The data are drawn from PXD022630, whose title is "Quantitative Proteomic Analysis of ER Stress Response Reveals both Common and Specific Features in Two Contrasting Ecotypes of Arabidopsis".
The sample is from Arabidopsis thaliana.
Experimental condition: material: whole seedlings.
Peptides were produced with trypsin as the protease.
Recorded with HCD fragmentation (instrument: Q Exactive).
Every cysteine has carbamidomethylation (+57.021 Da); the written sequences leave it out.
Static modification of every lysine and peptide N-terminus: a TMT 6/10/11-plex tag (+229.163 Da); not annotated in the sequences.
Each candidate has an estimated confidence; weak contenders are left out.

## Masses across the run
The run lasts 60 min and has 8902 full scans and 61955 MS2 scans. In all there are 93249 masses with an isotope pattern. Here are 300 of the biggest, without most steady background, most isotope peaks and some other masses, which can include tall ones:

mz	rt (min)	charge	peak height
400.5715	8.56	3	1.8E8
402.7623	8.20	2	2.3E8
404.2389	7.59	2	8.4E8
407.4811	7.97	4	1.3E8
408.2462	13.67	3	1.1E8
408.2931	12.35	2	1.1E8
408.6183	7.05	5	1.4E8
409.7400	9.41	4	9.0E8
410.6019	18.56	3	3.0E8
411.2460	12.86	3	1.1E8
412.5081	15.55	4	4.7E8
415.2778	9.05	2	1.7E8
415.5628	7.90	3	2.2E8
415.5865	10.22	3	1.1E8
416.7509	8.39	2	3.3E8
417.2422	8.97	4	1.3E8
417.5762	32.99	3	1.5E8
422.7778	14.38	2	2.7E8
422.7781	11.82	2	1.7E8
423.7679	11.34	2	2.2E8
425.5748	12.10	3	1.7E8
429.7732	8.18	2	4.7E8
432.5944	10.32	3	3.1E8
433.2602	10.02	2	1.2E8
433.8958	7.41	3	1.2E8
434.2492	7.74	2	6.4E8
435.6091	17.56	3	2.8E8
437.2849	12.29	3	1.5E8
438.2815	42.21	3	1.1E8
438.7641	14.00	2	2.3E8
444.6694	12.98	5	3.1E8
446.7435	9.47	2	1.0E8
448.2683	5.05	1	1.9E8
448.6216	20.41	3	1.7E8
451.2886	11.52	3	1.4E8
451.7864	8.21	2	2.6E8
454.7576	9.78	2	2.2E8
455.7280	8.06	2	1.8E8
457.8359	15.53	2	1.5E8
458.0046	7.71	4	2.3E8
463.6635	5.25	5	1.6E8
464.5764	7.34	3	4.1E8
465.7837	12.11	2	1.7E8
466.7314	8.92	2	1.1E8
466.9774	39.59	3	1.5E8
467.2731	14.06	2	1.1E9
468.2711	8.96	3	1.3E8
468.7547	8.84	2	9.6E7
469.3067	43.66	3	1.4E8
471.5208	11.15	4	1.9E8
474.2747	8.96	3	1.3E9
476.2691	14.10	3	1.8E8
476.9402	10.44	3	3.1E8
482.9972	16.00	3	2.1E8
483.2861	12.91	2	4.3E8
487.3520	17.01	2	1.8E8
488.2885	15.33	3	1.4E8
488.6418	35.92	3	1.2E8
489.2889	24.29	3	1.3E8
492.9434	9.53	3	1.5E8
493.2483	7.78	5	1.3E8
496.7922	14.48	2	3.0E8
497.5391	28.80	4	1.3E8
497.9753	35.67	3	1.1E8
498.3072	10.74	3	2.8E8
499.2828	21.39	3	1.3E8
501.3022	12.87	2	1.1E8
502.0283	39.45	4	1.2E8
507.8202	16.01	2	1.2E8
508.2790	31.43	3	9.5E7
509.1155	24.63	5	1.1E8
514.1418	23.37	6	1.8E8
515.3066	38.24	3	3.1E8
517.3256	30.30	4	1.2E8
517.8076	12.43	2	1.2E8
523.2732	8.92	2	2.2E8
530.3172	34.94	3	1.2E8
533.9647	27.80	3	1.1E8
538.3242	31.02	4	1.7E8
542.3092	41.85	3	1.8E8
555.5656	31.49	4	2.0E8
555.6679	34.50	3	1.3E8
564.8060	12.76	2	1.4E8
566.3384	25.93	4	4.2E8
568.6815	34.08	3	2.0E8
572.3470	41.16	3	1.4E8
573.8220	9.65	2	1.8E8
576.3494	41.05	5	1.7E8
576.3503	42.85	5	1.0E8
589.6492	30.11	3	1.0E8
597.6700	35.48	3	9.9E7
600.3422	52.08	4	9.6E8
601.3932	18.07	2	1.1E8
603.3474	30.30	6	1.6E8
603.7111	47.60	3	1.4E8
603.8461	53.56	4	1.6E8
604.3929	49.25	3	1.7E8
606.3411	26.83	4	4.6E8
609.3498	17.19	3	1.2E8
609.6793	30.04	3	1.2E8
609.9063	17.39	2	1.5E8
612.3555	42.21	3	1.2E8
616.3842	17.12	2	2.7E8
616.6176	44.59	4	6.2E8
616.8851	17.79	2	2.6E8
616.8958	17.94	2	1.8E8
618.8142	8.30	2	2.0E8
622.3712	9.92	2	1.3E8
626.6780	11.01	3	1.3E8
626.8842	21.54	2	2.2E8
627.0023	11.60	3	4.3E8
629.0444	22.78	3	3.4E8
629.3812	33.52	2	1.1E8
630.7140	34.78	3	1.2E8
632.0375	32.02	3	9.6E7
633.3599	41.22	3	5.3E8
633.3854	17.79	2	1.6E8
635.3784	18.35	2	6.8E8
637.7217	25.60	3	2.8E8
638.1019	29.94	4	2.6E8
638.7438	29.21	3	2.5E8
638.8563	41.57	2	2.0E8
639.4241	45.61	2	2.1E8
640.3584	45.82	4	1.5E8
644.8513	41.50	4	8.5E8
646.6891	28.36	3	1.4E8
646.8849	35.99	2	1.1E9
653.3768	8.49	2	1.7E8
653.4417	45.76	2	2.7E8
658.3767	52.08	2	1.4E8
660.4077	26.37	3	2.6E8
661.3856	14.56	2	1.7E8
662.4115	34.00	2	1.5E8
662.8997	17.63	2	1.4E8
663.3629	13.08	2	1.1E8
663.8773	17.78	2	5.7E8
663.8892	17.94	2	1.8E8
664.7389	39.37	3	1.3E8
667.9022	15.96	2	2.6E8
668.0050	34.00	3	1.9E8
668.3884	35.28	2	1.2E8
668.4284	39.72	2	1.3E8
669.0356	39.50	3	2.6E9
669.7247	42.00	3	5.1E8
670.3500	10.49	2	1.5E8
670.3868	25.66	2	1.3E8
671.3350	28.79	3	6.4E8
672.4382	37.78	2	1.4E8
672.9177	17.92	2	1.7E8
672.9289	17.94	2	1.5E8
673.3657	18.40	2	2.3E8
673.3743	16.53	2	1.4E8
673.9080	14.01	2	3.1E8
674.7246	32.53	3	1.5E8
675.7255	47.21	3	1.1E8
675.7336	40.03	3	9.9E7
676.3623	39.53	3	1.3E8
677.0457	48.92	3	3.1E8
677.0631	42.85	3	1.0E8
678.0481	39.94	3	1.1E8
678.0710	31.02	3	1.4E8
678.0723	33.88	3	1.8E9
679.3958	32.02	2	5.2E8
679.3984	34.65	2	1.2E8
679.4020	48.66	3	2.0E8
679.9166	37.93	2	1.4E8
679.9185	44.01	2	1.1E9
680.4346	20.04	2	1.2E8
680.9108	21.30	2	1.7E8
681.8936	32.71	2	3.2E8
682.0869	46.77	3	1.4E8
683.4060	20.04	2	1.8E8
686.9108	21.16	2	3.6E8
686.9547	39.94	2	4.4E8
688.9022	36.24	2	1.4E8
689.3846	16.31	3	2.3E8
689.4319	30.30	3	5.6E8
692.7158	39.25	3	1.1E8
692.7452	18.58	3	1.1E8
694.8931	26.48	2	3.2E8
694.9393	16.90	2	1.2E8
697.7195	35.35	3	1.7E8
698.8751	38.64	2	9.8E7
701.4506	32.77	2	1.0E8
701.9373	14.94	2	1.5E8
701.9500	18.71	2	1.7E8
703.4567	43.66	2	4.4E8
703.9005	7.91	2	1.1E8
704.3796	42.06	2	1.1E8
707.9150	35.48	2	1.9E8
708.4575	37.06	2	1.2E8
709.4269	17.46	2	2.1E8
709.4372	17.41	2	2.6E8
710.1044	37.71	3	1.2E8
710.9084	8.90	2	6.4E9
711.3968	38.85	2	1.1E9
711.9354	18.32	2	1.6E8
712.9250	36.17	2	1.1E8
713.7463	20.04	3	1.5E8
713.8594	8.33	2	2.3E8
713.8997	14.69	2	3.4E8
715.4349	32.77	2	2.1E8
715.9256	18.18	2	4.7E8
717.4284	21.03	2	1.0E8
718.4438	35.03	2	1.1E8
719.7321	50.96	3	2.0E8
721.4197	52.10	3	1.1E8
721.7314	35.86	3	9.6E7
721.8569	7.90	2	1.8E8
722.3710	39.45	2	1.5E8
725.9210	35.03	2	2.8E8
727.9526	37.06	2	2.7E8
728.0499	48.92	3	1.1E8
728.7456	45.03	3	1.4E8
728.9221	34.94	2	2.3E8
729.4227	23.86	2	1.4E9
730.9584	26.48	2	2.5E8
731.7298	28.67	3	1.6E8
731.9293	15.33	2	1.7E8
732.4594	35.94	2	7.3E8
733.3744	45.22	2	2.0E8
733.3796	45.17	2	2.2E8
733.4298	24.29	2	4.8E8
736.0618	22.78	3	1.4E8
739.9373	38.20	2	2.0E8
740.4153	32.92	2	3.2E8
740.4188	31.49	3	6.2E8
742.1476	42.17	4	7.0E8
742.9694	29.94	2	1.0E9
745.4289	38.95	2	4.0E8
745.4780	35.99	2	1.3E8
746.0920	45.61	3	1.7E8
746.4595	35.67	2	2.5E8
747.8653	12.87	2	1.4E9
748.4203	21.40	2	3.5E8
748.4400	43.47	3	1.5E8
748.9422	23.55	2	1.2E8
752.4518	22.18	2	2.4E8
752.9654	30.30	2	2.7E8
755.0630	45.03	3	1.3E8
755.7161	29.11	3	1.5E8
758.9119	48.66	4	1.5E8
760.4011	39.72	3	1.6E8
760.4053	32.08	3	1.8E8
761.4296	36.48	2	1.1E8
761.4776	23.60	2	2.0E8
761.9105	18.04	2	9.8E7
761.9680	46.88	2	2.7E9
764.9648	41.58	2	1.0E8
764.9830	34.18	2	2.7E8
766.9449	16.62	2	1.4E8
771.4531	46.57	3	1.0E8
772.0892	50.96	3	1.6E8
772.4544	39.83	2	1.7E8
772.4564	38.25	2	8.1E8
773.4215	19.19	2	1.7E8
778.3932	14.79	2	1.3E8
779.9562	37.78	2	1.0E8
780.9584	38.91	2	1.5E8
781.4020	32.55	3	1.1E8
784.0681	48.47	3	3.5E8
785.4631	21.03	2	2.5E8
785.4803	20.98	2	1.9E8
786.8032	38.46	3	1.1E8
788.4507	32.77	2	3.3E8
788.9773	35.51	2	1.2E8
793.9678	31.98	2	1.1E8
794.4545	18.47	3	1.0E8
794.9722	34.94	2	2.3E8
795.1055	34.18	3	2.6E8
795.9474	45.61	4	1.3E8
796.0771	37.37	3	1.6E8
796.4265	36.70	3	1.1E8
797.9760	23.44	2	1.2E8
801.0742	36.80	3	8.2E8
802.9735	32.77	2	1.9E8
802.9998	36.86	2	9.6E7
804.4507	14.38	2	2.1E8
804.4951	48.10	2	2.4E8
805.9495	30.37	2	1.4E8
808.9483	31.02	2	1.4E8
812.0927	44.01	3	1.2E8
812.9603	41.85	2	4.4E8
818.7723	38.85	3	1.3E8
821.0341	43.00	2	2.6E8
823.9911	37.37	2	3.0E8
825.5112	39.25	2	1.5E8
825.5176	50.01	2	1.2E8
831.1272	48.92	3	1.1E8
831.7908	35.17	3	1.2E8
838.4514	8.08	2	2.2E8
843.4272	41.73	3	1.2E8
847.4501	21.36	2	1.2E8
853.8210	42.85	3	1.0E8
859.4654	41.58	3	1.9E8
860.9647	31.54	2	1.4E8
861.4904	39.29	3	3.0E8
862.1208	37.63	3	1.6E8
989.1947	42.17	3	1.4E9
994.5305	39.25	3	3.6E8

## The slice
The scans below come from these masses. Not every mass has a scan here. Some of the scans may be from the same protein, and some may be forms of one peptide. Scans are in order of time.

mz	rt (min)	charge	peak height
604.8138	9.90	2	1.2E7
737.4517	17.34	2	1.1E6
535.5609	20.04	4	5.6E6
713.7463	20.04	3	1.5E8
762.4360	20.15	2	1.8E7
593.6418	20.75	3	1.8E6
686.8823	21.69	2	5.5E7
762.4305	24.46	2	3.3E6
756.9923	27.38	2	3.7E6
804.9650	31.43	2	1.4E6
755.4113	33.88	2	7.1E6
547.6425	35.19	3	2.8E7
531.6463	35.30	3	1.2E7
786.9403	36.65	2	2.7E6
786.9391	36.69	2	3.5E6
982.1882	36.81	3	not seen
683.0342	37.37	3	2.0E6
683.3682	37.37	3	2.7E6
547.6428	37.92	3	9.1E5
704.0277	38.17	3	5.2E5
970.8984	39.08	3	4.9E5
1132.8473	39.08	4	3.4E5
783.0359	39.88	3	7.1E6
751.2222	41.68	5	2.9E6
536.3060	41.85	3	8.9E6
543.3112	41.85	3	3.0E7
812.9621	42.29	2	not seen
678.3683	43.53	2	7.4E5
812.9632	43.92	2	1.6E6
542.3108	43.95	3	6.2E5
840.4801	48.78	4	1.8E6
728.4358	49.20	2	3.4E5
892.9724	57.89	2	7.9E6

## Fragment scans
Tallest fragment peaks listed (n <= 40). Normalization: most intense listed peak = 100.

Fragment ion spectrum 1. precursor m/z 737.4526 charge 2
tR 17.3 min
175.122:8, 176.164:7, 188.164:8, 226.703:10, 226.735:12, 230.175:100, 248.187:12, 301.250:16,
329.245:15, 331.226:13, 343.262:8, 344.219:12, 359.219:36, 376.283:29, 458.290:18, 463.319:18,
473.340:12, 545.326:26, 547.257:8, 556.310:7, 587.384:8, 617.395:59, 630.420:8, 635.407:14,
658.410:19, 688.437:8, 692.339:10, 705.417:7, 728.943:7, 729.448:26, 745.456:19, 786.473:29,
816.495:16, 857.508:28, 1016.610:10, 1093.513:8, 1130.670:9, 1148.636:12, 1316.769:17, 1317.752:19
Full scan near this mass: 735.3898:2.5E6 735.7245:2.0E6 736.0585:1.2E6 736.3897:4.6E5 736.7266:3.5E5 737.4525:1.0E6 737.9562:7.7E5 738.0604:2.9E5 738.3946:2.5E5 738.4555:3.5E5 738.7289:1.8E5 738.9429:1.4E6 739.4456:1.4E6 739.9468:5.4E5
Top candidate: EVSLAGAPGSK, 0.99
Annotated peaks:
tag ion: 230.175
y4: 617.395
b1: 359.219
b6: 786.473
y1: 376.283
b7: 857.508
b5: 729.448
b3: 545.326
b4: 658.410
y6: 745.456
y2: 463.319
b2: 458.290
y7: 816.495
a1: 331.226
y9: 1016.610
y5: 688.437
a4: 630.420
parent-NH3^2+: 728.943

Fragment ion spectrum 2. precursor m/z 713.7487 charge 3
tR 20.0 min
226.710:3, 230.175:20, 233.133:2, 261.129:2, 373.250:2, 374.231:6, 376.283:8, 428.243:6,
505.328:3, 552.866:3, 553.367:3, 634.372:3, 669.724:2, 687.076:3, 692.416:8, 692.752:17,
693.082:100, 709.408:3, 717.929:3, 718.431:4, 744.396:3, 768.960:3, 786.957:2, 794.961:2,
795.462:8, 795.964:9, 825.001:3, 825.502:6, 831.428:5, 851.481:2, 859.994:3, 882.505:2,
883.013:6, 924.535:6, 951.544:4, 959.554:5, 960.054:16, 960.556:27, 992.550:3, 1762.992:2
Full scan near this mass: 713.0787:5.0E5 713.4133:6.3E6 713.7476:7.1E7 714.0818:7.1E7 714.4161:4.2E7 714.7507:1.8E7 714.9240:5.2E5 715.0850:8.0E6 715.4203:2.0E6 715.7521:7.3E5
Top candidate: M(ox)DLTAEELKEEK, 0.90
Annotated peaks:
tag ion: 230.175
parent-CH4SO^3+ isotope: 692.752
parent-CH4SO^3+: 692.416
y1: 376.283
b2-CH4SO: 428.243
y3: 634.372
y5^2+ isotope: 553.367
y2: 505.328
y5^2+: 552.866

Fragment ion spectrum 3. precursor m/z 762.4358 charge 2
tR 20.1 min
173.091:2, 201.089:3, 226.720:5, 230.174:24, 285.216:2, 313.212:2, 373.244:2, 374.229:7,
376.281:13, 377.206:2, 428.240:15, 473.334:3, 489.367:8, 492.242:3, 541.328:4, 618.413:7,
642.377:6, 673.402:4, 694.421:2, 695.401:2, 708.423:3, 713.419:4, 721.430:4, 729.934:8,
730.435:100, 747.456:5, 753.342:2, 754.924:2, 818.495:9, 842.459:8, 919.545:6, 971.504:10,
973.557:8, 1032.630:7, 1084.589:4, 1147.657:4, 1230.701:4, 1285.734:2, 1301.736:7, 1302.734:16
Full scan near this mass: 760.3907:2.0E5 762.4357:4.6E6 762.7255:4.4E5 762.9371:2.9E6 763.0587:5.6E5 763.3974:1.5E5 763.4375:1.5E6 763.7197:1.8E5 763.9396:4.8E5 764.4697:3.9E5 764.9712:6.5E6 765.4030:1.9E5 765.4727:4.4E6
Top candidate: M(ox)DLTAEELK, 0.99
Annotated peaks:
y4-NH3: 730.435
tag ion: 230.174
b2-CH4SO: 428.240
y1: 376.281
b7-CH4SO: 971.504
y5: 818.495
y2: 489.367
b6-CH4SO: 842.459
y4^2+: 374.229
y7: 1032.630
y3: 618.413
y6: 919.545
b4-CH4SO: 642.377
y4: 747.456
y8: 1147.657
b3-CH4SO: 541.328
b8-CH4SO: 1084.589
b5-CH4SO: 713.419
internal AE: 201.089
b2: 492.242
internal TA: 173.091

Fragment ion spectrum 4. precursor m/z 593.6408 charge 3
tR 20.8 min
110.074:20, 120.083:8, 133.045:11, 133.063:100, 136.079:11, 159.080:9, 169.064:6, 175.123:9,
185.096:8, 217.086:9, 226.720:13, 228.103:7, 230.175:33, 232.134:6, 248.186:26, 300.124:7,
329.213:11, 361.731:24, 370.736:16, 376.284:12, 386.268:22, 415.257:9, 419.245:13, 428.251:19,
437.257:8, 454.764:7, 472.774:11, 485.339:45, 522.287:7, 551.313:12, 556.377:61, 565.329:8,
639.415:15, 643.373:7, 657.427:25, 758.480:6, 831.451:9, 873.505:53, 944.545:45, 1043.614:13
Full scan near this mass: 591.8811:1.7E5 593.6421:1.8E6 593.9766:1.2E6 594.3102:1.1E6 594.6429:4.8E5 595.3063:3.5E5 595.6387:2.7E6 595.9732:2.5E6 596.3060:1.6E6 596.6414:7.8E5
Top candidate: GVVATTDAVEGCTGVN, 0.99
Annotated peaks:
y1: 133.063
b4: 556.377
b7: 873.505
b3: 485.339
b8: 944.545
tag ion: 230.175
b5: 657.427
b2: 386.268
b5-H2O: 639.415
b9: 1043.614
C(cam) immonium: 133.045
internal TG: 159.080
internal TD: 217.086
b6: 758.480
y2: 232.134

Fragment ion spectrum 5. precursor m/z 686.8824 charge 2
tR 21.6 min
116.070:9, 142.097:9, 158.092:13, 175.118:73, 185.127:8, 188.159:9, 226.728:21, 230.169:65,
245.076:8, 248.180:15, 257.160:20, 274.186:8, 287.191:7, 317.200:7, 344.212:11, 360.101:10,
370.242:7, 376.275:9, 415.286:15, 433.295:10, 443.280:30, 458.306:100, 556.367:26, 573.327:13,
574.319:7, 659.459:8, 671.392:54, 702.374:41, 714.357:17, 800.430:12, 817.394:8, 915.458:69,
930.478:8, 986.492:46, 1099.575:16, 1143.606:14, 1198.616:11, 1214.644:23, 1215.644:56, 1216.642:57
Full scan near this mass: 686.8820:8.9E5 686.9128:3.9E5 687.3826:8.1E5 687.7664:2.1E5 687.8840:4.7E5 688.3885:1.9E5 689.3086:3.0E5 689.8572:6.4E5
Top candidate: GGRGGGEQGRGR, 0.80
Annotated peaks:
y1: 175.118
tag ion: 230.169
b6: 671.392
y6: 702.374
y1-NH3: 158.092
y5: 573.327
b7: 800.430
b2: 344.212
b11: 1198.616
b1: 287.191
Further peaks fit a co-eluting peptide: GGVIDEDALVR, charge 2, m/z 686.90; its peaks: y2 274.186, b3 443.280, y4 458.306, b4 556.367, b7 915.458, b8 986.492, b9 1099.575

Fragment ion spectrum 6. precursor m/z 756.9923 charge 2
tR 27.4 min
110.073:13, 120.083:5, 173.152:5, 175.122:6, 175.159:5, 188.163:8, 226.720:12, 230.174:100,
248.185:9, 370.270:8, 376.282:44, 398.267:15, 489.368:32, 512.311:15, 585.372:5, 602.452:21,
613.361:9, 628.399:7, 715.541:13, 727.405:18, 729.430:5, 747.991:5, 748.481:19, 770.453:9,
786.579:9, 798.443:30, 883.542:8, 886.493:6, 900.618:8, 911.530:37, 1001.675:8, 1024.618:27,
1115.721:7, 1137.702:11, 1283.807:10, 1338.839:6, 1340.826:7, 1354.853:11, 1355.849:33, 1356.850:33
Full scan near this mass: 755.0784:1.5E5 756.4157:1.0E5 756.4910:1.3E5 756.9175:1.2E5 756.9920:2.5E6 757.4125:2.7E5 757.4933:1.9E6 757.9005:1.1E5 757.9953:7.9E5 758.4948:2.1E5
Top candidate: PANTNALILK, 0.99
Annotated peaks:
tag ion: 230.174
y1: 376.282
b7: 911.530
y2: 489.368
b6: 798.443
b8: 1024.618
y3: 602.452
parent-NH3^2+: 748.481
b5: 727.405
b3: 512.311
b2: 398.267
y4: 715.541
b9: 1137.702
y5: 786.579
a6: 770.453
b4: 613.361
a2: 370.270
y7: 1001.675
a7: 883.542
y6: 900.618
y8: 1115.721
y9-NH3^2+: 585.372
parent-H2O^2+: 747.991

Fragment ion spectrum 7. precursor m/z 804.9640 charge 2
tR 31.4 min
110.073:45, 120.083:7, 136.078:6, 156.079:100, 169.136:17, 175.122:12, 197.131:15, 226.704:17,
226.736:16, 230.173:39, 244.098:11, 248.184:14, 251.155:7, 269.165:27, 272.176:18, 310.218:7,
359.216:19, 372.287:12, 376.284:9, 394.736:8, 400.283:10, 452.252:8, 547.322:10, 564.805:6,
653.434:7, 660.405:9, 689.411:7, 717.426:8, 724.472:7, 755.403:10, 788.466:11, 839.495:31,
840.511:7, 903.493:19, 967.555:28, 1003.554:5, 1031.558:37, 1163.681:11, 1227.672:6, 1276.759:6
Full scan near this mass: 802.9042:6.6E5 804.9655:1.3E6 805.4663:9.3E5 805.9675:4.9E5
Top candidate: GIM(ox)LGADQPVILH, 0.99
Annotated peaks:
y1: 156.079
H immonium: 110.073
tag ion: 230.173
b8: 1031.558
b7-CH4SO: 839.495
b8-CH4SO: 967.555
y2: 269.165
b7: 903.493
internal PV-CO: 169.136
internal PV: 197.131
a2: 372.287
internal DQ: 244.098
b10-CH4SO: 1163.681
b6: 788.466
b2: 400.283
b3: 547.322
b4: 660.405
b5: 717.426
internal PVI: 310.218
y6-NH3: 689.411
b7-CH4SO isotope: 840.511
b6-CH4SO: 724.472
b5-CH4SO: 653.434
y2-H2O: 251.155
b11-CH4SO: 1276.759
b10: 1227.672
a8: 1003.554

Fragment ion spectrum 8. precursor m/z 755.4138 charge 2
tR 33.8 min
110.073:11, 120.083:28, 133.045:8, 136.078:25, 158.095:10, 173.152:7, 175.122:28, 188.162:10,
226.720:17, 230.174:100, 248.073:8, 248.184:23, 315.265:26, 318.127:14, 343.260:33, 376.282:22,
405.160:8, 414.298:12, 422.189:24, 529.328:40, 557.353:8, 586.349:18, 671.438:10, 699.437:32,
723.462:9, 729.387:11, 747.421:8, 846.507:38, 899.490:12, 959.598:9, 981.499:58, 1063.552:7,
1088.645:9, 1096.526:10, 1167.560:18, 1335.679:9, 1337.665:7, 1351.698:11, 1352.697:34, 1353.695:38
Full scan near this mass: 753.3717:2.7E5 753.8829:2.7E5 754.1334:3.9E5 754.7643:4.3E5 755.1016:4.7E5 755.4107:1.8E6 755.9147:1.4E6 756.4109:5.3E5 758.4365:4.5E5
Top candidate: LADGLFLESCR, 0.99
Annotated peaks:
tag ion: 230.174
y8: 981.499
b3: 529.328
b6: 846.507
b1: 343.260
b5: 699.437
y1: 175.122
F immonium: 120.083
a1: 315.265
y3: 422.189
b4: 586.349
y10: 1167.560
y2-NH3: 318.127
b2: 414.298
y9: 1096.526
a5: 671.438
y1-NH3: 158.095
b8: 1088.645
b7: 959.598
internal SC: 248.073
C(cam) immonium: 133.045
y3-NH3: 405.160

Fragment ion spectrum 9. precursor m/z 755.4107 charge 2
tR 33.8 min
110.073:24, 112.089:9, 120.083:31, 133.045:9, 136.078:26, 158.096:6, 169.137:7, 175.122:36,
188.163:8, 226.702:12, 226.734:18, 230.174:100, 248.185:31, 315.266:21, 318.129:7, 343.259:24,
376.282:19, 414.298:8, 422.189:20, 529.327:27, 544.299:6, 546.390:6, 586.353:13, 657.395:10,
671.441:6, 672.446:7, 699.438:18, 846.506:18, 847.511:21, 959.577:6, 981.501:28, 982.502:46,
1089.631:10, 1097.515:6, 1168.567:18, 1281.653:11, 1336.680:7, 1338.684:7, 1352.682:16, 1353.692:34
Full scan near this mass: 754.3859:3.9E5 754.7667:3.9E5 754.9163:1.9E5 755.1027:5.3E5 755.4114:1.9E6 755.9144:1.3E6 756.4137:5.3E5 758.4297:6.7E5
The same precursor as scan 8 and at about the same time. Recurring here: scan 8's b2, b3, b4, b5, b6, y1, y3 and y8.
Top candidate: LADGLFLESCR, 0.99
Annotated peaks:
tag ion: 230.174
y1: 175.122
F immonium: 120.083
y8: 981.501
b3: 529.327
b1: 343.259
a1: 315.266
y3: 422.189
b5: 699.438
b6: 846.506
b4: 586.353
R-NH3 immonium: 112.089
C(cam) immonium: 133.045
b2: 414.298
y2-NH3: 318.129
y1-NH3: 158.096
a5: 671.441

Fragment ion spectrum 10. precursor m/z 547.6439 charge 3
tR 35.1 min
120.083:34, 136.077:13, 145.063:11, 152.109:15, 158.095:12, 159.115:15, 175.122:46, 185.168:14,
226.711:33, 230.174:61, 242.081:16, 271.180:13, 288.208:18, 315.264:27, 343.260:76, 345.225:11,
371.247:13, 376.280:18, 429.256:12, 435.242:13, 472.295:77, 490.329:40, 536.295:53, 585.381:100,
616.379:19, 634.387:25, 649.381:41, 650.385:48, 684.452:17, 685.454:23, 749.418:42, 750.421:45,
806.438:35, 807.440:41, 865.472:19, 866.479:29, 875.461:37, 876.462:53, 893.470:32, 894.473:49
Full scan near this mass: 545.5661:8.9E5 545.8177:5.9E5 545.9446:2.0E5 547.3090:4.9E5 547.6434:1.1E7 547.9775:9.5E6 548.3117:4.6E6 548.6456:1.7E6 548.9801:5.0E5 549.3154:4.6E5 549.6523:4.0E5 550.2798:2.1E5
Top candidate: IFGSDGSVITM(ox)LR, 0.99
Annotated peaks:
y5-CH4SO: 585.381
y4-CH4SO: 472.295
b1: 343.260
tag ion: 230.174
y4: 536.295
y1: 175.122
b5: 749.418
y5: 649.381
b2: 490.329
b7-H2O: 875.461
b6: 806.438
F immonium: 120.083
b7: 893.470
a1: 315.264
b4: 634.387
b4-H2O: 616.379
a7: 865.472
y2: 288.208
y6-CH4SO: 684.452
y3-CH4SO: 371.247
y2-NH3: 271.180
y3: 435.242
y1-NH3: 158.095
internal GS: 145.063

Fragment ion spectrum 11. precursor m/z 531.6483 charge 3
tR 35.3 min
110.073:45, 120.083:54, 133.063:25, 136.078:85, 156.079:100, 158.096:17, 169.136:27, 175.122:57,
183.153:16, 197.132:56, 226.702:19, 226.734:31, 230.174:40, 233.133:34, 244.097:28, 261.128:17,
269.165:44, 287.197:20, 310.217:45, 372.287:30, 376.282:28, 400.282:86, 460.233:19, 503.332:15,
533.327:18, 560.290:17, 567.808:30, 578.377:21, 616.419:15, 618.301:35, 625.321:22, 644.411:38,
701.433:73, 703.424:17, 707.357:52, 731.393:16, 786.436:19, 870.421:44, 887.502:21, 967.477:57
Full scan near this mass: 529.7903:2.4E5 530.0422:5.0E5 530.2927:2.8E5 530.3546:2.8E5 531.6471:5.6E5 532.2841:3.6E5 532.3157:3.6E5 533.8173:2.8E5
Compared with scan 7, this peptide measures about 15.99 Da lighter. Shared peaks include that scan's b2, y1 and y2. Moved by the same mass: that scan's b4 to 644.411, b5 to 701.433, b7 to 887.502.
Top candidate: GIMLGADQPVILH, 0.99
Annotated peaks:
y1: 156.079
b2: 400.282
b5: 701.433
internal PVI: 310.217
H immonium: 110.073
y2: 269.165
tag ion: 230.174
b4: 644.411
a2: 372.287
internal GAD: 244.097
y5: 578.377
b7: 887.502
b1: 287.197
a4: 616.419
a3: 503.332

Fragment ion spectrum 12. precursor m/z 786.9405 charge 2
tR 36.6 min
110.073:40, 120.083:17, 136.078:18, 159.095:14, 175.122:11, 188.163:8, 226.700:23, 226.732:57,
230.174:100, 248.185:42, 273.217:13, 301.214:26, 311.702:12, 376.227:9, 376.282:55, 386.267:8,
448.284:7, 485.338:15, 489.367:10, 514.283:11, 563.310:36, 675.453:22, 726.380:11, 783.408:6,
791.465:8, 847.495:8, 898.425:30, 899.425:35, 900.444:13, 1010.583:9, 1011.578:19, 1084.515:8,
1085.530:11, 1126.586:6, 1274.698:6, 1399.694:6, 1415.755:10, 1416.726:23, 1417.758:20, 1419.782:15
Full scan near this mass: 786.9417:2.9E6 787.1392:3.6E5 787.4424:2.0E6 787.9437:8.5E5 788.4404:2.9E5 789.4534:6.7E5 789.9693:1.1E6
Top candidate: AFDYGDWIK, 0.99
Annotated peaks:
tag ion: 230.174
y1: 376.282
b3: 563.310
b6: 898.425
b1: 301.214
y3: 675.453
Y immonium: 136.078
F immonium: 120.083
W immonium: 159.095
a1: 273.217
b4: 726.380
y2: 489.367
y6: 1010.583
y5: 847.495
b7: 1084.515
b2: 448.284
b5: 783.408

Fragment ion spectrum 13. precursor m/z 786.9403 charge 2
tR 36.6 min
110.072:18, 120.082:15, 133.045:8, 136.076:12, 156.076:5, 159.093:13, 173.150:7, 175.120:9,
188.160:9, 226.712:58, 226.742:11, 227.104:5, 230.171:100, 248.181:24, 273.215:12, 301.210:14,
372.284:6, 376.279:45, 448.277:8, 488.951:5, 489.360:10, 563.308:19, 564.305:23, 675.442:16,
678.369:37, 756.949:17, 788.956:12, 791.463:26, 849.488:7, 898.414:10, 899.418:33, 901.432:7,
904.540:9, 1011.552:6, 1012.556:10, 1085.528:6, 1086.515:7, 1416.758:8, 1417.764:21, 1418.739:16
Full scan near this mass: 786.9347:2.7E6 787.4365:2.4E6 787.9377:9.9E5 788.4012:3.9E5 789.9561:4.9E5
Same precursor as scan 12 and at about the same time. Recurring here: that scan's b1, b2, b3, b6, y1, y2 and y3.
Top candidate: AFDYGDWIK, 0.99
Annotated peaks:
tag ion: 230.171
y1: 376.279
b3: 563.308
y3: 675.442
F immonium: 120.082
b1: 301.210
W immonium: 159.093
a1: 273.215
Y immonium: 136.076
b6: 898.414
y2: 489.360
b2: 448.277

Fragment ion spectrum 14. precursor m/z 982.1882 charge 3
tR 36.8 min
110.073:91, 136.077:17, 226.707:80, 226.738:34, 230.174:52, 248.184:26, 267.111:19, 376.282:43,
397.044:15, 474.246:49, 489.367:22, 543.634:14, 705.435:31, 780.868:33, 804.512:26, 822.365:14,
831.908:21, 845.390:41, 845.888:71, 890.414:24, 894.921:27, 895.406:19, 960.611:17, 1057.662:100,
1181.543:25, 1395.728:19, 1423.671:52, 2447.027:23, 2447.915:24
Top candidate: EN(deam)TEGEYAGLEHEVVPGVVESLK, 0.98
Annotated peaks:
y8: 1057.662
H immonium: 110.073
b13^2+ isotope: 845.888
tag ion: 230.174
b11: 1423.671
b2: 474.246
y1: 376.282
b13^2+: 845.390
b12^2+: 780.868
y4: 705.435
b14^2+: 894.921
y5: 804.512
b9: 1181.543
b6: 890.414
y2: 489.367
internal EH: 267.111
y7: 960.611
Y immonium: 136.077

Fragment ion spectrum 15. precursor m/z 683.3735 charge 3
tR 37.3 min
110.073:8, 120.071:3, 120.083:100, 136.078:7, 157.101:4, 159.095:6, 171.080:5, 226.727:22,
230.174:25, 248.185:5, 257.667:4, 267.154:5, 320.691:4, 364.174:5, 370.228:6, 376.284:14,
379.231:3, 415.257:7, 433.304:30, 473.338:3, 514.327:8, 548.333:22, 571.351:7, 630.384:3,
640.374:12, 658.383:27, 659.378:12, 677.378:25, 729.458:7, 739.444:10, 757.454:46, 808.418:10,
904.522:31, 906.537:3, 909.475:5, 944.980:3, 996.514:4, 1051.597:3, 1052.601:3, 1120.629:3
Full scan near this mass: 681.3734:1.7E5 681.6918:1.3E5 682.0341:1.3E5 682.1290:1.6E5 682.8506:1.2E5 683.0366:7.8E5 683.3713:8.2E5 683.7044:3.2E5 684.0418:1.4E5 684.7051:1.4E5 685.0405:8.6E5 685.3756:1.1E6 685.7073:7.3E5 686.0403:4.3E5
Top candidate: NAVGSVFFSTMEDGK as its M+1 isotope, 0.99
Annotated peaks:
F immonium: 120.083
b6: 757.454
b7: 904.522
y2: 433.304
b5: 658.383
y4: 677.378
tag ion: 230.174
y3: 548.333
y1: 376.284
b5 isotope: 659.378
b5-H2O: 640.374
b6-H2O: 739.444
y5: 808.418
b3: 514.327
b4: 571.351
a6: 729.458
b2: 415.257
y6: 909.475
y7: 996.514
internal VG: 157.101
b8 isotope: 1052.601
b9-H2O: 1120.629
a5: 630.384
b8: 1051.597

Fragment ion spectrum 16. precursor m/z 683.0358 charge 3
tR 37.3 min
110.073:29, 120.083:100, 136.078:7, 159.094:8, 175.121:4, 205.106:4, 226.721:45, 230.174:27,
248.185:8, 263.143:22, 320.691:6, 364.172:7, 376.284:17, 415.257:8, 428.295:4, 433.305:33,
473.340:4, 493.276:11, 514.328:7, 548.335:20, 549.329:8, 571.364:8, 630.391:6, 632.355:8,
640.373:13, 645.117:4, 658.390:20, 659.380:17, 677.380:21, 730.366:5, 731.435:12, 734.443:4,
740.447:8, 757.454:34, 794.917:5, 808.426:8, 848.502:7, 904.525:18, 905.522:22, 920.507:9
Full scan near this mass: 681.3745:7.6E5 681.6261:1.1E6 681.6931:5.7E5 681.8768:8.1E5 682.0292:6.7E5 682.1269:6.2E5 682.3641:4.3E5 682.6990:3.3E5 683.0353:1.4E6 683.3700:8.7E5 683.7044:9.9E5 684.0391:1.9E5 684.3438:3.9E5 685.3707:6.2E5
Top candidate: NAVGSVFFSTMEDGK, 0.99
Annotated peaks:
F immonium: 120.083
b6: 757.454
y2: 433.305
tag ion: 230.174
y4: 677.380
b5: 658.390
y3: 548.335
b7: 904.525
y1: 376.284
b5-H2O: 640.373
y3 isotope: 549.329
y5: 808.426
b2: 415.257
b3: 514.328
a5: 630.391
y11-NH3^2+: 730.366

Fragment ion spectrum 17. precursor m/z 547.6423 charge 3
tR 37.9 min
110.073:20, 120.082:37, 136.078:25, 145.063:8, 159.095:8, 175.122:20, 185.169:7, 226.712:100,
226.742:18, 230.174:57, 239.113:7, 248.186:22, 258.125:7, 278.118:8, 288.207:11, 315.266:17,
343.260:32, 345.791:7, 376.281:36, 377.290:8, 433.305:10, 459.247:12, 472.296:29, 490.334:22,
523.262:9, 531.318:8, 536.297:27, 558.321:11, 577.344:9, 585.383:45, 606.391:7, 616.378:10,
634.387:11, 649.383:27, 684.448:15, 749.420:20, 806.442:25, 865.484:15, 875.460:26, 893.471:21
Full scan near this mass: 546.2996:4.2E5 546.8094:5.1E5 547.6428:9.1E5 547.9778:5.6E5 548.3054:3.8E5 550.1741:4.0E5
The same precursor as scan 10, but 3 min later. Recurring here: scan 10's b4, b5, b6, b7, y1, y2, y4 and y5.
Top candidate: IFGSDGSVITM(ox)LR, 0.99
Annotated peaks:
tag ion: 230.174
y5-CH4SO: 585.383
F immonium: 120.082
b1: 343.260
y4-CH4SO: 472.296
y4: 536.297
y5: 649.383
b7-H2O: 875.460
b6: 806.442
b2: 490.334
b7: 893.471
y1: 175.122
b5: 749.420
a1: 315.266
y6-CH4SO: 684.448
a7: 865.484
b4: 634.387
y2: 288.207
b4-H2O: 616.378
internal GS: 145.063
a4: 606.391

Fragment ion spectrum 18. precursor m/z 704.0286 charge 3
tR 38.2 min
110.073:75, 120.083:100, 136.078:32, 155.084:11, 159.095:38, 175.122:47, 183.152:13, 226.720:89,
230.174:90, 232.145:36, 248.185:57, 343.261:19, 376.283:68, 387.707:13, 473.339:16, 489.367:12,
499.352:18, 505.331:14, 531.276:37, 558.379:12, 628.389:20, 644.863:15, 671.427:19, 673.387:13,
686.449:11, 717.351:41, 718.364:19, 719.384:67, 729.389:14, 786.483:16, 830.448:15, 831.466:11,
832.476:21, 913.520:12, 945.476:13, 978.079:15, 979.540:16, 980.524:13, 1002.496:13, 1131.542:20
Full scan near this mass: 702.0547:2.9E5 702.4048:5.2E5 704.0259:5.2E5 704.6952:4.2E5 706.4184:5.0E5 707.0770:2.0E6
Top candidate: DDAWLDGEFISTVQQ(deam)R, 0.70; or DDAWLDGEFISTVQ(deam)QR, 0.30
The doubt is over which residue is modified.
Annotated peaks (best match):
F immonium: 120.083
tag ion: 230.174
y6: 719.384
y1: 175.122
b4: 717.351
W immonium: 159.095
b3: 531.276
y7: 832.476
b8: 1131.542
b4 isotope: 718.364
y8: 979.540
b5: 830.448
b6: 945.476
b7: 1002.496

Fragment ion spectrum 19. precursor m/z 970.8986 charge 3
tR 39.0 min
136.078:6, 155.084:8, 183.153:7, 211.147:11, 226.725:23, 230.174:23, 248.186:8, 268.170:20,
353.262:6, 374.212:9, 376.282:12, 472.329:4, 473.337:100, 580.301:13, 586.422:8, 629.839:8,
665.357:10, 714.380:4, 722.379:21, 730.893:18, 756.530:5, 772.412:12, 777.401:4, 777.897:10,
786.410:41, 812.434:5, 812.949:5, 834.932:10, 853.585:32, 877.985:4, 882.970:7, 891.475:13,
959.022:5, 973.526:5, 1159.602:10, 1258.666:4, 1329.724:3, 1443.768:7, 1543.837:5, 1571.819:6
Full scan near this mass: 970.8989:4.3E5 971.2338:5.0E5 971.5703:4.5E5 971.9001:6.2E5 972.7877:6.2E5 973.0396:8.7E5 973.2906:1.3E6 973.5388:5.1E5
Top candidate: LREESEGEVANQPLYLPGLIPK, 0.99
Annotated peaks:
y2: 473.337
b12^2+: 786.410
y6: 853.585
tag ion: 230.174
b11^2+: 722.379
internal LPG: 268.170
b14^2+: 891.475
b8^2+: 580.301
y1: 376.282
internal PL: 211.147
b10^2+: 665.357
b12-NH3^2+: 777.897
b8: 1159.602
b13^2+: 834.932
internal PLY: 374.212
b9^2+: 629.839
internal PG: 155.084
y3: 586.422
internal PL-CO: 183.153
b14-NH3^2+: 882.970
Y immonium: 136.078
b12: 1571.819
y5: 756.530
a12: 1543.837
b6: 973.526
b9: 1258.666
b12-H2O^2+: 777.401

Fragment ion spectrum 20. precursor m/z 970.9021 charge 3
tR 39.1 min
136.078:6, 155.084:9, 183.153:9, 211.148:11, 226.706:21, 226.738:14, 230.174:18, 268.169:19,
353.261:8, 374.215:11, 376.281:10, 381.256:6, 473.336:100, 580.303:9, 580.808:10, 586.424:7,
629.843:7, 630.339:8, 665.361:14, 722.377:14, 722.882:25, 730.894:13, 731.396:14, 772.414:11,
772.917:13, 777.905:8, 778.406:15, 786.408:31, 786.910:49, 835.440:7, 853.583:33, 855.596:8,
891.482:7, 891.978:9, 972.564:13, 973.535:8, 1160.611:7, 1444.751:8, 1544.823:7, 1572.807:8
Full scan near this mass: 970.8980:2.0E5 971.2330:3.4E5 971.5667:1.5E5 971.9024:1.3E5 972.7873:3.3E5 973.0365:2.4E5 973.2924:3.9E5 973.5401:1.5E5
The same precursor as scan 19 and at about the same time. The peaks in common include scan 19's b10^2+, b11^2+, b12^2+, b14^2+, y1, y2, y3 and y6.
Top candidate: LREESEGEVANQPLYLPGLIPK, 0.99
Annotated peaks:
y2: 473.336
b12^2+ isotope: 786.910
y6: 853.583
b12^2+: 786.408
internal LPG: 268.169
tag ion: 230.174
b12-NH3^2+ isotope: 778.406
b10^2+: 665.361
b11^2+: 722.377
internal PLY: 374.215
internal PL: 211.148
b8^2+ isotope: 580.808
y1: 376.281
internal PL-CO: 183.153
b14^2+ isotope: 891.978
b8^2+: 580.303
internal PG: 155.084
b12-NH3^2+: 777.905
b6: 973.535
b9^2+ isotope: 630.339
y3: 586.424
b9^2+: 629.843
b14^2+: 891.482
internal LPGL: 381.256
Y immonium: 136.078

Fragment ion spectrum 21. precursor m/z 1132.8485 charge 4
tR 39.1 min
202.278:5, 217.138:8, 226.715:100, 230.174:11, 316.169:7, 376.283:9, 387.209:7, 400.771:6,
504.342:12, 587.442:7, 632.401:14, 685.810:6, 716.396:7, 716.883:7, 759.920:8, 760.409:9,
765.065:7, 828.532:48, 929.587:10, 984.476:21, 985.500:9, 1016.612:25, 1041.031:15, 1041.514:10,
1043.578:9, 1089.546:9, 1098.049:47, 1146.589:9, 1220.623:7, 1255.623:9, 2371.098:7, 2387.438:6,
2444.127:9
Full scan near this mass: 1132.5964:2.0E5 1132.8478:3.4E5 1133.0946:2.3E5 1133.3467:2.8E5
Top candidate: KPDEDGSPFSSCSDLNPFAATTSLQAETVSTPVQQK as its M+1 isotope, 0.85
Annotated peaks:
y5: 828.532
b16^2+: 1098.049
y7: 1016.612
b14^2+: 984.476
b15^2+: 1041.031
y3: 632.401
y2: 504.342
tag ion: 230.174
y6: 929.587
b10^2+ isotope: 760.409
b5: 1043.578
b17^2+: 1146.589
b16-NH3^2+: 1089.546
b19^2+: 1255.623
y1: 376.283
b10^2+: 759.920
b1: 587.442
internal PFAA: 387.209
b9^2+: 716.396
internal PFA: 316.169

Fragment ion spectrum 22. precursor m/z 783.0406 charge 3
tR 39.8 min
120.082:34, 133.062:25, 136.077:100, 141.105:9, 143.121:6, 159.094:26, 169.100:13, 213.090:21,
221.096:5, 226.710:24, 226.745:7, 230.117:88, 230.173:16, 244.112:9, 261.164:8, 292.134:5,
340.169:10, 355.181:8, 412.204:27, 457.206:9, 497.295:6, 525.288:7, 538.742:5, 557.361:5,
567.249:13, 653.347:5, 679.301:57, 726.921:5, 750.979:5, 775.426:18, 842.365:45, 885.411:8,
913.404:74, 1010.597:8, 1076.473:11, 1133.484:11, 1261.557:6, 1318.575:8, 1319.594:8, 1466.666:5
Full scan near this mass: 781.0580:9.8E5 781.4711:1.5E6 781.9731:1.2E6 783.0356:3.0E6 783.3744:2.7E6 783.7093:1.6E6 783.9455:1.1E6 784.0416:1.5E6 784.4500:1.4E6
Top candidate: CSSDYAYGAGGFPAWGIQPN, 0.90
Annotated peaks:
Y immonium: 136.077
y2: 230.117
b6: 913.404
b4: 679.301
b5: 842.365
F immonium: 120.082
internal PAWG: 412.204
W immonium: 159.094
y1: 133.062
y2-NH3: 213.090
tag ion: 230.173
internal PA: 169.100
b8: 1133.484
b7: 1076.473
y3-H2O: 340.169
internal PA-CO: 141.105
internal WG: 244.112
b11: 1318.575
a6: 885.411
b11 isotope: 1319.594
internal PAW: 355.181
internal PAWGI: 525.288
b10: 1261.557
internal PAWGIQ: 653.347
internal AYG: 292.134
internal YG: 221.096

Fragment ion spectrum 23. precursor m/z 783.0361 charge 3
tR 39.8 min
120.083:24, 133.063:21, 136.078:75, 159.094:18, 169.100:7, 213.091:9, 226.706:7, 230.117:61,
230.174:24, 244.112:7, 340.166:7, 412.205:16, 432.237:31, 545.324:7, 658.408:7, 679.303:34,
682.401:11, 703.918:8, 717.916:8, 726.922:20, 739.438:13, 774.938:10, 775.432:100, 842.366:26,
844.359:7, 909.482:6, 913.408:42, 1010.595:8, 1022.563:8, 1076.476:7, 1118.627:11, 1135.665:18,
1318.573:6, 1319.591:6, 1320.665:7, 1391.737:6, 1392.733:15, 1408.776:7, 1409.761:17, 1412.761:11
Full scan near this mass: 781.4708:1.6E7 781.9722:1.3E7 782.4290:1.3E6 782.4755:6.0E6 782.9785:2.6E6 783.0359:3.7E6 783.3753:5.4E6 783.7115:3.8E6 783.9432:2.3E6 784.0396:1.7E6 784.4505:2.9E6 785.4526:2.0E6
Same precursor as scan 22 and at about the same time. Shared peaks include that scan's b4, b5, b6, b7, b11, y1 and y2.
Top candidate: CSSDYAYGAGGFPAWGIQPN, 0.90
Annotated peaks:
Y immonium: 136.078
y2: 230.117
b6: 913.408
b4: 679.303
b5: 842.366
F immonium: 120.083
tag ion: 230.174
y1: 133.063
W immonium: 159.094
internal PAWG: 412.205
y2-NH3: 213.091
internal PA: 169.100
y3-H2O: 340.166
b7: 1076.476
internal WG: 244.112
b11 isotope: 1319.591
b11: 1318.573

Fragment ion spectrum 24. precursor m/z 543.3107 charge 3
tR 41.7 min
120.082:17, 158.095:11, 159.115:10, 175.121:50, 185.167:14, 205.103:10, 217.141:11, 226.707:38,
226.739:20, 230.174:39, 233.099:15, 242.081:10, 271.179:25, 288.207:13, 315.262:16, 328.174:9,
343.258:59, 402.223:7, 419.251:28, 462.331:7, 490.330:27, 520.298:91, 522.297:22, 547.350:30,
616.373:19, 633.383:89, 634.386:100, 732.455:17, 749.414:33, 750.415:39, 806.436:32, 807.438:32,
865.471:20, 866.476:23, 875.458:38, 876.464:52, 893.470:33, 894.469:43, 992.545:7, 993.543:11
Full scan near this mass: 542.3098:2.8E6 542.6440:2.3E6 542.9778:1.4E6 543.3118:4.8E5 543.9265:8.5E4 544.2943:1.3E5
Top candidate: IFGSDGSVITMLR as its M+3 isotope, 0.99
Annotated peaks:
b4: 634.386
y4: 520.298
y5: 633.383
b1: 343.258
b7-H2O isotope: 876.464
y1: 175.121
b7 isotope: 894.469
b5 isotope: 750.415
tag ion: 230.174
b7-H2O: 875.458
b5: 749.414
b7: 893.470
b6 isotope: 807.438
b6: 806.436
b3: 547.350
y3: 419.251
b2: 490.330
y2-NH3: 271.179
a7 isotope: 866.476
a7: 865.471
b4-H2O: 616.373
y6: 732.455
F immonium: 120.082
a1: 315.262
internal TM: 233.099
y2: 288.207
b8 isotope: 993.543
y1-NH3: 158.095
internal FG: 205.103
a2: 462.331
y3-NH3: 402.223
b8: 992.545

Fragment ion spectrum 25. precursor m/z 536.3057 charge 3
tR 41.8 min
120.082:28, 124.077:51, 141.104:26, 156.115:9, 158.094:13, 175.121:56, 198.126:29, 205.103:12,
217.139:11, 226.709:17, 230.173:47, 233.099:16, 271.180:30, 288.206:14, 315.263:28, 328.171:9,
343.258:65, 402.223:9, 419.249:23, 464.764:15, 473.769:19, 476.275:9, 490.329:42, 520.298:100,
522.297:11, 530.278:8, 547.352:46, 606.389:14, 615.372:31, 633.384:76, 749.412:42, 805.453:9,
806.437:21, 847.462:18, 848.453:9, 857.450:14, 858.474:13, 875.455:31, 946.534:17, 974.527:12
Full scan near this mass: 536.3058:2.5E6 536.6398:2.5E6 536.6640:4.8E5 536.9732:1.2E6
Compared with scan 17, this peptide measures about 34.01 Da lighter. Recurring here: scan 17's b1, b2, b5, b6, y1 and y2.
Top candidate: IFGSDGS(-h2o)VITMLR, 0.90
Annotated peaks:
y4: 520.298
y5: 633.384
b1: 343.258
y1: 175.121
tag ion: 230.173
b3: 547.352
b5: 749.412
b2: 490.329
b7: 875.455
y5-H2O: 615.372
y2-NH3: 271.180
F immonium: 120.082
a1: 315.263
y3: 419.249
b6: 806.437
a7: 847.462
a8: 946.534
internal TM: 233.099
b7-H2O: 857.450
y2: 288.206
y1-NH3: 158.094
b8: 974.527
internal FG: 205.103
a7 isotope: 848.453
y3-NH3: 402.223

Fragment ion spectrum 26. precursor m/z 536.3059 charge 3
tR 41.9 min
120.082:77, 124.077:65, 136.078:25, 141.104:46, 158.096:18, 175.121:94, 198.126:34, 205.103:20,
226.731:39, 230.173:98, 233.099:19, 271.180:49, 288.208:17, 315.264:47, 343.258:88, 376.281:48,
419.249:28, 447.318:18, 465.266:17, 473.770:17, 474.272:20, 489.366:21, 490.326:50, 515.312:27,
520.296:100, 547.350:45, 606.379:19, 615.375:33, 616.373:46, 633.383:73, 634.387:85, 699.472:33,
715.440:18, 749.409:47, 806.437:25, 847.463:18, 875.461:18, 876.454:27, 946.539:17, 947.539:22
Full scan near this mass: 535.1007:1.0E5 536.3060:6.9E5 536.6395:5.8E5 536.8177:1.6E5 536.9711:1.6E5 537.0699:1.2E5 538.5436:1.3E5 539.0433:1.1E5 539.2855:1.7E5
The same precursor as scan 25 and at about the same time. The peaks in common include that scan's b5, b6, b7, y1, y2, y3, y4 and y5.
Top candidate: IFGSDGS(-h2o)VITMLR, 0.85
Annotated peaks:
y4: 520.296
tag ion: 230.173
y1: 175.121
b1: 343.258
b4: 634.387
F immonium: 120.082
y5: 633.383
b2: 490.326
y2-NH3: 271.180
b5: 749.409
a1: 315.264
b4-H2O: 616.373
b3: 547.350
y5-H2O: 615.375
y3: 419.249
b6: 806.437
internal FG: 205.103
internal TM: 233.099
y1-NH3: 158.096
b7: 875.461
a7: 847.463
y6-NH3: 715.440
y2: 288.208

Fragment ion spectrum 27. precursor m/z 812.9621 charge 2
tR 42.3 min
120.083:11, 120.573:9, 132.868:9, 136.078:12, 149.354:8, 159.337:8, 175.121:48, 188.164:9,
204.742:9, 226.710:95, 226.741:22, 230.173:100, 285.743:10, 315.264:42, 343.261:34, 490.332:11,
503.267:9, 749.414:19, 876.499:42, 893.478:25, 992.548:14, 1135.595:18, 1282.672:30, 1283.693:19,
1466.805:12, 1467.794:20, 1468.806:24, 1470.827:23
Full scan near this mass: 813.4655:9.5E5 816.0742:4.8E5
Relative to scan 17, the neutral mass is about 16.00 Da lighter. The peaks in common include that scan's b1, b2, b5, b7 and y1.
Top candidate: IFGSDGSVITMLR, 0.99
Annotated peaks:
tag ion: 230.173
y1: 175.121
a1: 315.264
y8: 876.499
b1: 343.261
y12: 1282.672
b7: 893.478
b5: 749.414
y12 isotope: 1283.693
y11: 1135.595
b8: 992.548
F immonium: 120.083
b2: 490.332
y4-NH3: 503.267

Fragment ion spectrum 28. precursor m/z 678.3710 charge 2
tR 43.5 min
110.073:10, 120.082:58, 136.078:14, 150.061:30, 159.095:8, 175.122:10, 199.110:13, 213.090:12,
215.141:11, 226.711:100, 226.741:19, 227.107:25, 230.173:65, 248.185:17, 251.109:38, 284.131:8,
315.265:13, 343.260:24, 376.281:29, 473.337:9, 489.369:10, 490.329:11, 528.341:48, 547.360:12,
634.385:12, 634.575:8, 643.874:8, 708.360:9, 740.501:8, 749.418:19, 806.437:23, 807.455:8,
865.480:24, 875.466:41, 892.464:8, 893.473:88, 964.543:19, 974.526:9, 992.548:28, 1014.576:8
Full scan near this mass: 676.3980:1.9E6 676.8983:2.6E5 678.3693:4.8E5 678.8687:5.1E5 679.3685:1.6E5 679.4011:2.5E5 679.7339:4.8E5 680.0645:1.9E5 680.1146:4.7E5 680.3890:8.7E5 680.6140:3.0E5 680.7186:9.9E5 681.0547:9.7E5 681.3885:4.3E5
Relative to scan 27, this peptide measures about 269.18 Da lighter. Recurring here: that scan's b1, b2, b5, b7 and b8.
Top candidate: IFGSDGSVITM, 0.99
Annotated peaks:
b7: 893.473
tag ion: 230.173
F immonium: 120.082
b7-H2O: 875.466
y2: 251.109
y1: 150.061
b8: 992.548
a7: 865.480
b1: 343.260
b6: 806.437
b5: 749.418
a8: 964.543
a1: 315.265
b4: 634.385
b3: 547.360
b2: 490.329
internal IT: 215.141
b8-H2O: 974.526

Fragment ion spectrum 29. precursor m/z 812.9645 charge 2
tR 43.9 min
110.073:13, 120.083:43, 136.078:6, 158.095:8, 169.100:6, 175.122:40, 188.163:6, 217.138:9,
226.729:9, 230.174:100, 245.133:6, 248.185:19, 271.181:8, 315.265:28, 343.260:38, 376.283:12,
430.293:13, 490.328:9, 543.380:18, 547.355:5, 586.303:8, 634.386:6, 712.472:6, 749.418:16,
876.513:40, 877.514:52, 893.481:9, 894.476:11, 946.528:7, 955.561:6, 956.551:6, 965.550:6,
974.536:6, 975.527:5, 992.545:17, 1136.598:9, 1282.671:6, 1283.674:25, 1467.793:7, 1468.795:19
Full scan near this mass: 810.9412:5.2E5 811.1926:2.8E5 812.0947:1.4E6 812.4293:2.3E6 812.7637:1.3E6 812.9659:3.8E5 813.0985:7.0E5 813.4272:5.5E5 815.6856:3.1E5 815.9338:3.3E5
Same precursor as scan 27, but 2 min later. Recurring here: scan 27's b1, b2, b5, b7, b8, y1, y8 and y12.
Top candidate: IFGSDGSVITMLR, 0.99
Annotated peaks:
tag ion: 230.174
F immonium: 120.083
y8: 876.513
y1: 175.122
b1: 343.260
a1: 315.265
b8: 992.545
b5: 749.418
internal ML-CO: 217.138
b2: 490.328
b7: 893.481
y2-NH3: 271.181
y1-NH3: 158.095
b8-H2O: 974.536
y12: 1282.671
internal ML: 245.133
b4: 634.386
b3: 547.355
b8-H2O isotope: 975.527

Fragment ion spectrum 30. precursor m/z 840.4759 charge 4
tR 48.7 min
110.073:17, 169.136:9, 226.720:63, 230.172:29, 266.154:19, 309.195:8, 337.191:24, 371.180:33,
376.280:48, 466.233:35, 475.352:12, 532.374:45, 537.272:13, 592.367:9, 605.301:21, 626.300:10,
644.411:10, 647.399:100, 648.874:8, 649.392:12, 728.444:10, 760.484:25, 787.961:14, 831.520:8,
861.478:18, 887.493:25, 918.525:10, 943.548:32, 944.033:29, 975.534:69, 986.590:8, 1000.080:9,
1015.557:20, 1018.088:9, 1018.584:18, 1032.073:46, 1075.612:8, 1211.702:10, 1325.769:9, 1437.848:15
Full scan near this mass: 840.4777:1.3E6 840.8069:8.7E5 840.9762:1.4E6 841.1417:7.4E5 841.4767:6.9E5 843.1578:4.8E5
Top candidate: GIMLGADQPVILHM(ox)LDIPPAAEALN(deam)GVK, 0.99
Annotated peaks:
y4: 647.399
b16^2+: 975.534
y1: 376.280
b17^2+: 1032.073
y3: 532.374
internal PPAAE: 466.233
y25^3+: 943.548
tag ion: 230.172
y5: 760.484
b7: 887.493
internal PPAA: 337.191
b8: 1015.557
internal PPA: 266.154
y17^2+ isotope: 1018.584
b14^2+: 861.478
H immonium: 110.073
b12: 1437.848
b13^2+: 787.961
internal PPAAEA: 537.272
y2: 475.352
b10: 1211.702
b4: 644.411
y17^2+: 1018.088
y11^2+: 648.874
y6: 831.520

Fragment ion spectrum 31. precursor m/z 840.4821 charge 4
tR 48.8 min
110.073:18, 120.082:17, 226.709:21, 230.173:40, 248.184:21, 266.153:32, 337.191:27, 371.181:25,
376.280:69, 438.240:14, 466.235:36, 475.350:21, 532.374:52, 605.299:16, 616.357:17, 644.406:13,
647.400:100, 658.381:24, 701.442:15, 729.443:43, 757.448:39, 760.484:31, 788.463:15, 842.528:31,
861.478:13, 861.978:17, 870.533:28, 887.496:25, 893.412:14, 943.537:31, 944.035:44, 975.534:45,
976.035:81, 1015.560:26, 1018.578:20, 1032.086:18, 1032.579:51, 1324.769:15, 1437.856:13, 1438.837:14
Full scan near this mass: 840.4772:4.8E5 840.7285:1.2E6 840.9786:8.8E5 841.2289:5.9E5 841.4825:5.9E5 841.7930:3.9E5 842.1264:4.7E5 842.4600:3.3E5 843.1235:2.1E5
Same precursor as scan 30 and at about the same time. Shared peaks include scan 30's b16^2+, b17^2+, y1, y2, y3, y4, y5 and y25^3+.
Top candidate: GIMLGADQPVILHM(ox)LDIPPAAEALN(deam)GVK, 0.98
Annotated peaks:
y4: 647.400
b16^2+ isotope: 976.035
y1: 376.280
y3: 532.374
b16^2+: 975.534
tag ion: 230.173
internal PPAAE: 466.235
internal PPA: 266.153
y5: 760.484
y25^3+: 943.537
internal PPAA: 337.191
b8: 1015.560
b7: 887.496
y2: 475.350
b17^2+: 1032.086
H immonium: 110.073
b14^2+ isotope: 861.978
b11: 1324.769
b12 isotope: 1438.837
b4: 644.406
b14^2+: 861.478
b12: 1437.856

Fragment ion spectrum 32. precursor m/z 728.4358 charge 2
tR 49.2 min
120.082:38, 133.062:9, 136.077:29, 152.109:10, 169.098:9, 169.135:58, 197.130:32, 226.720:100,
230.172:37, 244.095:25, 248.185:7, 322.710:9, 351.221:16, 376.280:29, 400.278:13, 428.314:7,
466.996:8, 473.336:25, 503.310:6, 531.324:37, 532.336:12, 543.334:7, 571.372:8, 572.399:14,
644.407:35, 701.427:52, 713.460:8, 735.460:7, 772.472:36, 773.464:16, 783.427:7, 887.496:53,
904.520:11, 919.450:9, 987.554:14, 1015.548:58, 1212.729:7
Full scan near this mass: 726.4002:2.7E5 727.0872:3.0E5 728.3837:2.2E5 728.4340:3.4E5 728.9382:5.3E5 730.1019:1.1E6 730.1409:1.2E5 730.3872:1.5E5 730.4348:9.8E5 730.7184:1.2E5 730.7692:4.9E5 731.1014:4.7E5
Compared with scan 11, the neutral mass is about 137.07 Da lighter. The peaks in common include scan 11's b2, b4, b5 and b7.
Top candidate: GIMLGADQPVIL, 0.99
Annotated peaks:
b8: 1015.548
b7: 887.496
b5: 701.427
b3: 531.324
tag ion: 230.172
b6: 772.472
b4: 644.407
internal GAD: 244.095
b6 isotope: 773.464
a8: 987.554
b2: 400.278
b3 isotope: 532.336

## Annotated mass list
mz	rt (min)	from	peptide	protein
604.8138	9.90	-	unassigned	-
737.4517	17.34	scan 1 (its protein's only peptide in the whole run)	EVSLAGAPGSK	Uncharacterized protein (A0A654EDW3) (rests on one peptide)
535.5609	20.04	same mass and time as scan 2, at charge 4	M(ox)DLTAEELKEEK	MDH1 (or a close relative)
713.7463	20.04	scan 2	M(ox)DLTAEELKEEK	MDH1 (or a close relative)
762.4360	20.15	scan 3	M(ox)DLTAEELK	MDH1 (or a close relative)
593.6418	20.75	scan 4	GVVATTDAVEGCTGVN	MDH1
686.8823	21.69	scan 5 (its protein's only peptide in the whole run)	GGRGGGEQGRGR (uncertain)	Protein argonaute 2 (A0A654EJL3), if the peptide is right (rests on one peptide)
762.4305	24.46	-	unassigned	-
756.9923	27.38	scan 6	PANTNALILK	MDH1 (or a close relative)
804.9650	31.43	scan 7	GIM(ox)LGADQPVILH	MDH1 (or a close relative)
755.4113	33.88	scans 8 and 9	LADGLFLESCR	hypothetical protein (A0A7G2F3G0) (or a close relative)
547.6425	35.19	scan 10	IFGSDGSVITM(ox)LR	PBP1 (or a close relative)
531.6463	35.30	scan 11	GIMLGADQPVILH	MDH1 (or a close relative)
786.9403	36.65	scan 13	AFDYGDWIK	PES1
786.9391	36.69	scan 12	AFDYGDWIK	PES1
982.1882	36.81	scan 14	EN(deam)TEGEYAGLEHEVVPGVVESLK	hypothetical protein (A0A7G2F3G0) (or a close relative)
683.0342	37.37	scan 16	NAVGSVFFSTMEDGK	PES1
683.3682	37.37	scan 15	NAVGSVFFSTMEDGK as its M+1 isotope	PES1
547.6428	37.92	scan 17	IFGSDGSVITM(ox)LR	PBP1 (or a close relative)
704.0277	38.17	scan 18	DDAWLDGEFISTVQQ(deam)R (site uncertain)	MDH1
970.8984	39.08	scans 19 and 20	LREESEGEVANQPLYLPGLIPK	PES1
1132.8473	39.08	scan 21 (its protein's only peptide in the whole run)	KPDEDGSPFSSCSDLNPFAATTSLQAETVSTPVQQK as its M+1 isotope	SAC9 (rests on one peptide)
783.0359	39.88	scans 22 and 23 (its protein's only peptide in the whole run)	CSSDYAYGAGGFPAWGIQPN	FKBP12 (rests on one peptide)
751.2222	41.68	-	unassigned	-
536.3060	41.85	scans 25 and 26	IFGSDGS(-h2o)VITMLR	PBP1 (or a close relative)
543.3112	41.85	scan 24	IFGSDGSVITMLR as its M+3 isotope	PBP1 (or a close relative)
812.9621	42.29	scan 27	IFGSDGSVITMLR	PBP1 (or a close relative)
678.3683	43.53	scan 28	IFGSDGSVITM	PBP1 (or a close relative)
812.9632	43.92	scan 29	IFGSDGSVITMLR	PBP1 (or a close relative)
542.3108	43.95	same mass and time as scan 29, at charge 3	IFGSDGSVITMLR	PBP1 (or a close relative)
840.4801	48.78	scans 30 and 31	GIMLGADQPVILHM(ox)LDIPPAAEALN(deam)GVK	MDH1
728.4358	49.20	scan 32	GIMLGADQPVIL	MDH1 (or a close relative)
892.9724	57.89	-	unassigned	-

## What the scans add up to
- Scans 2, 3, 4, 6, 7, 11, 18, 30, 31 and 32: 8 peptides of Malate dehydrogenase 1, cytoplasmic (MDH1, P93819). These scans cover residues 28-55, 68-83, 133-142, 216-231 and 313-324 of its 332 residues. 5 of the peptides could also come from a close relative.
- Scans 8, 9 and 14: 2 peptides of hypothetical protein (AT9943_LOCUS17567, A0A7G2F3G0). These scans cover residues 148-170 and 207-217 of its 752 residues. Each could also come from a close relative.
- Scans 10, 17, 24, 25, 26, 27, 28 and 29: 2 peptides of PYK10-binding protein 1 (PBP1, O04314). These scans cover residues 235-247 of its 298 residues. Each could also come from a close relative.
- Scans 12, 13, 15, 16, 19 and 20: 3 peptides of Phytyl ester synthase 1, chloroplastic (PES1, Q9ZVN2). These scans cover residues 419-433, 492-500 and 604-625 of its 704 residues.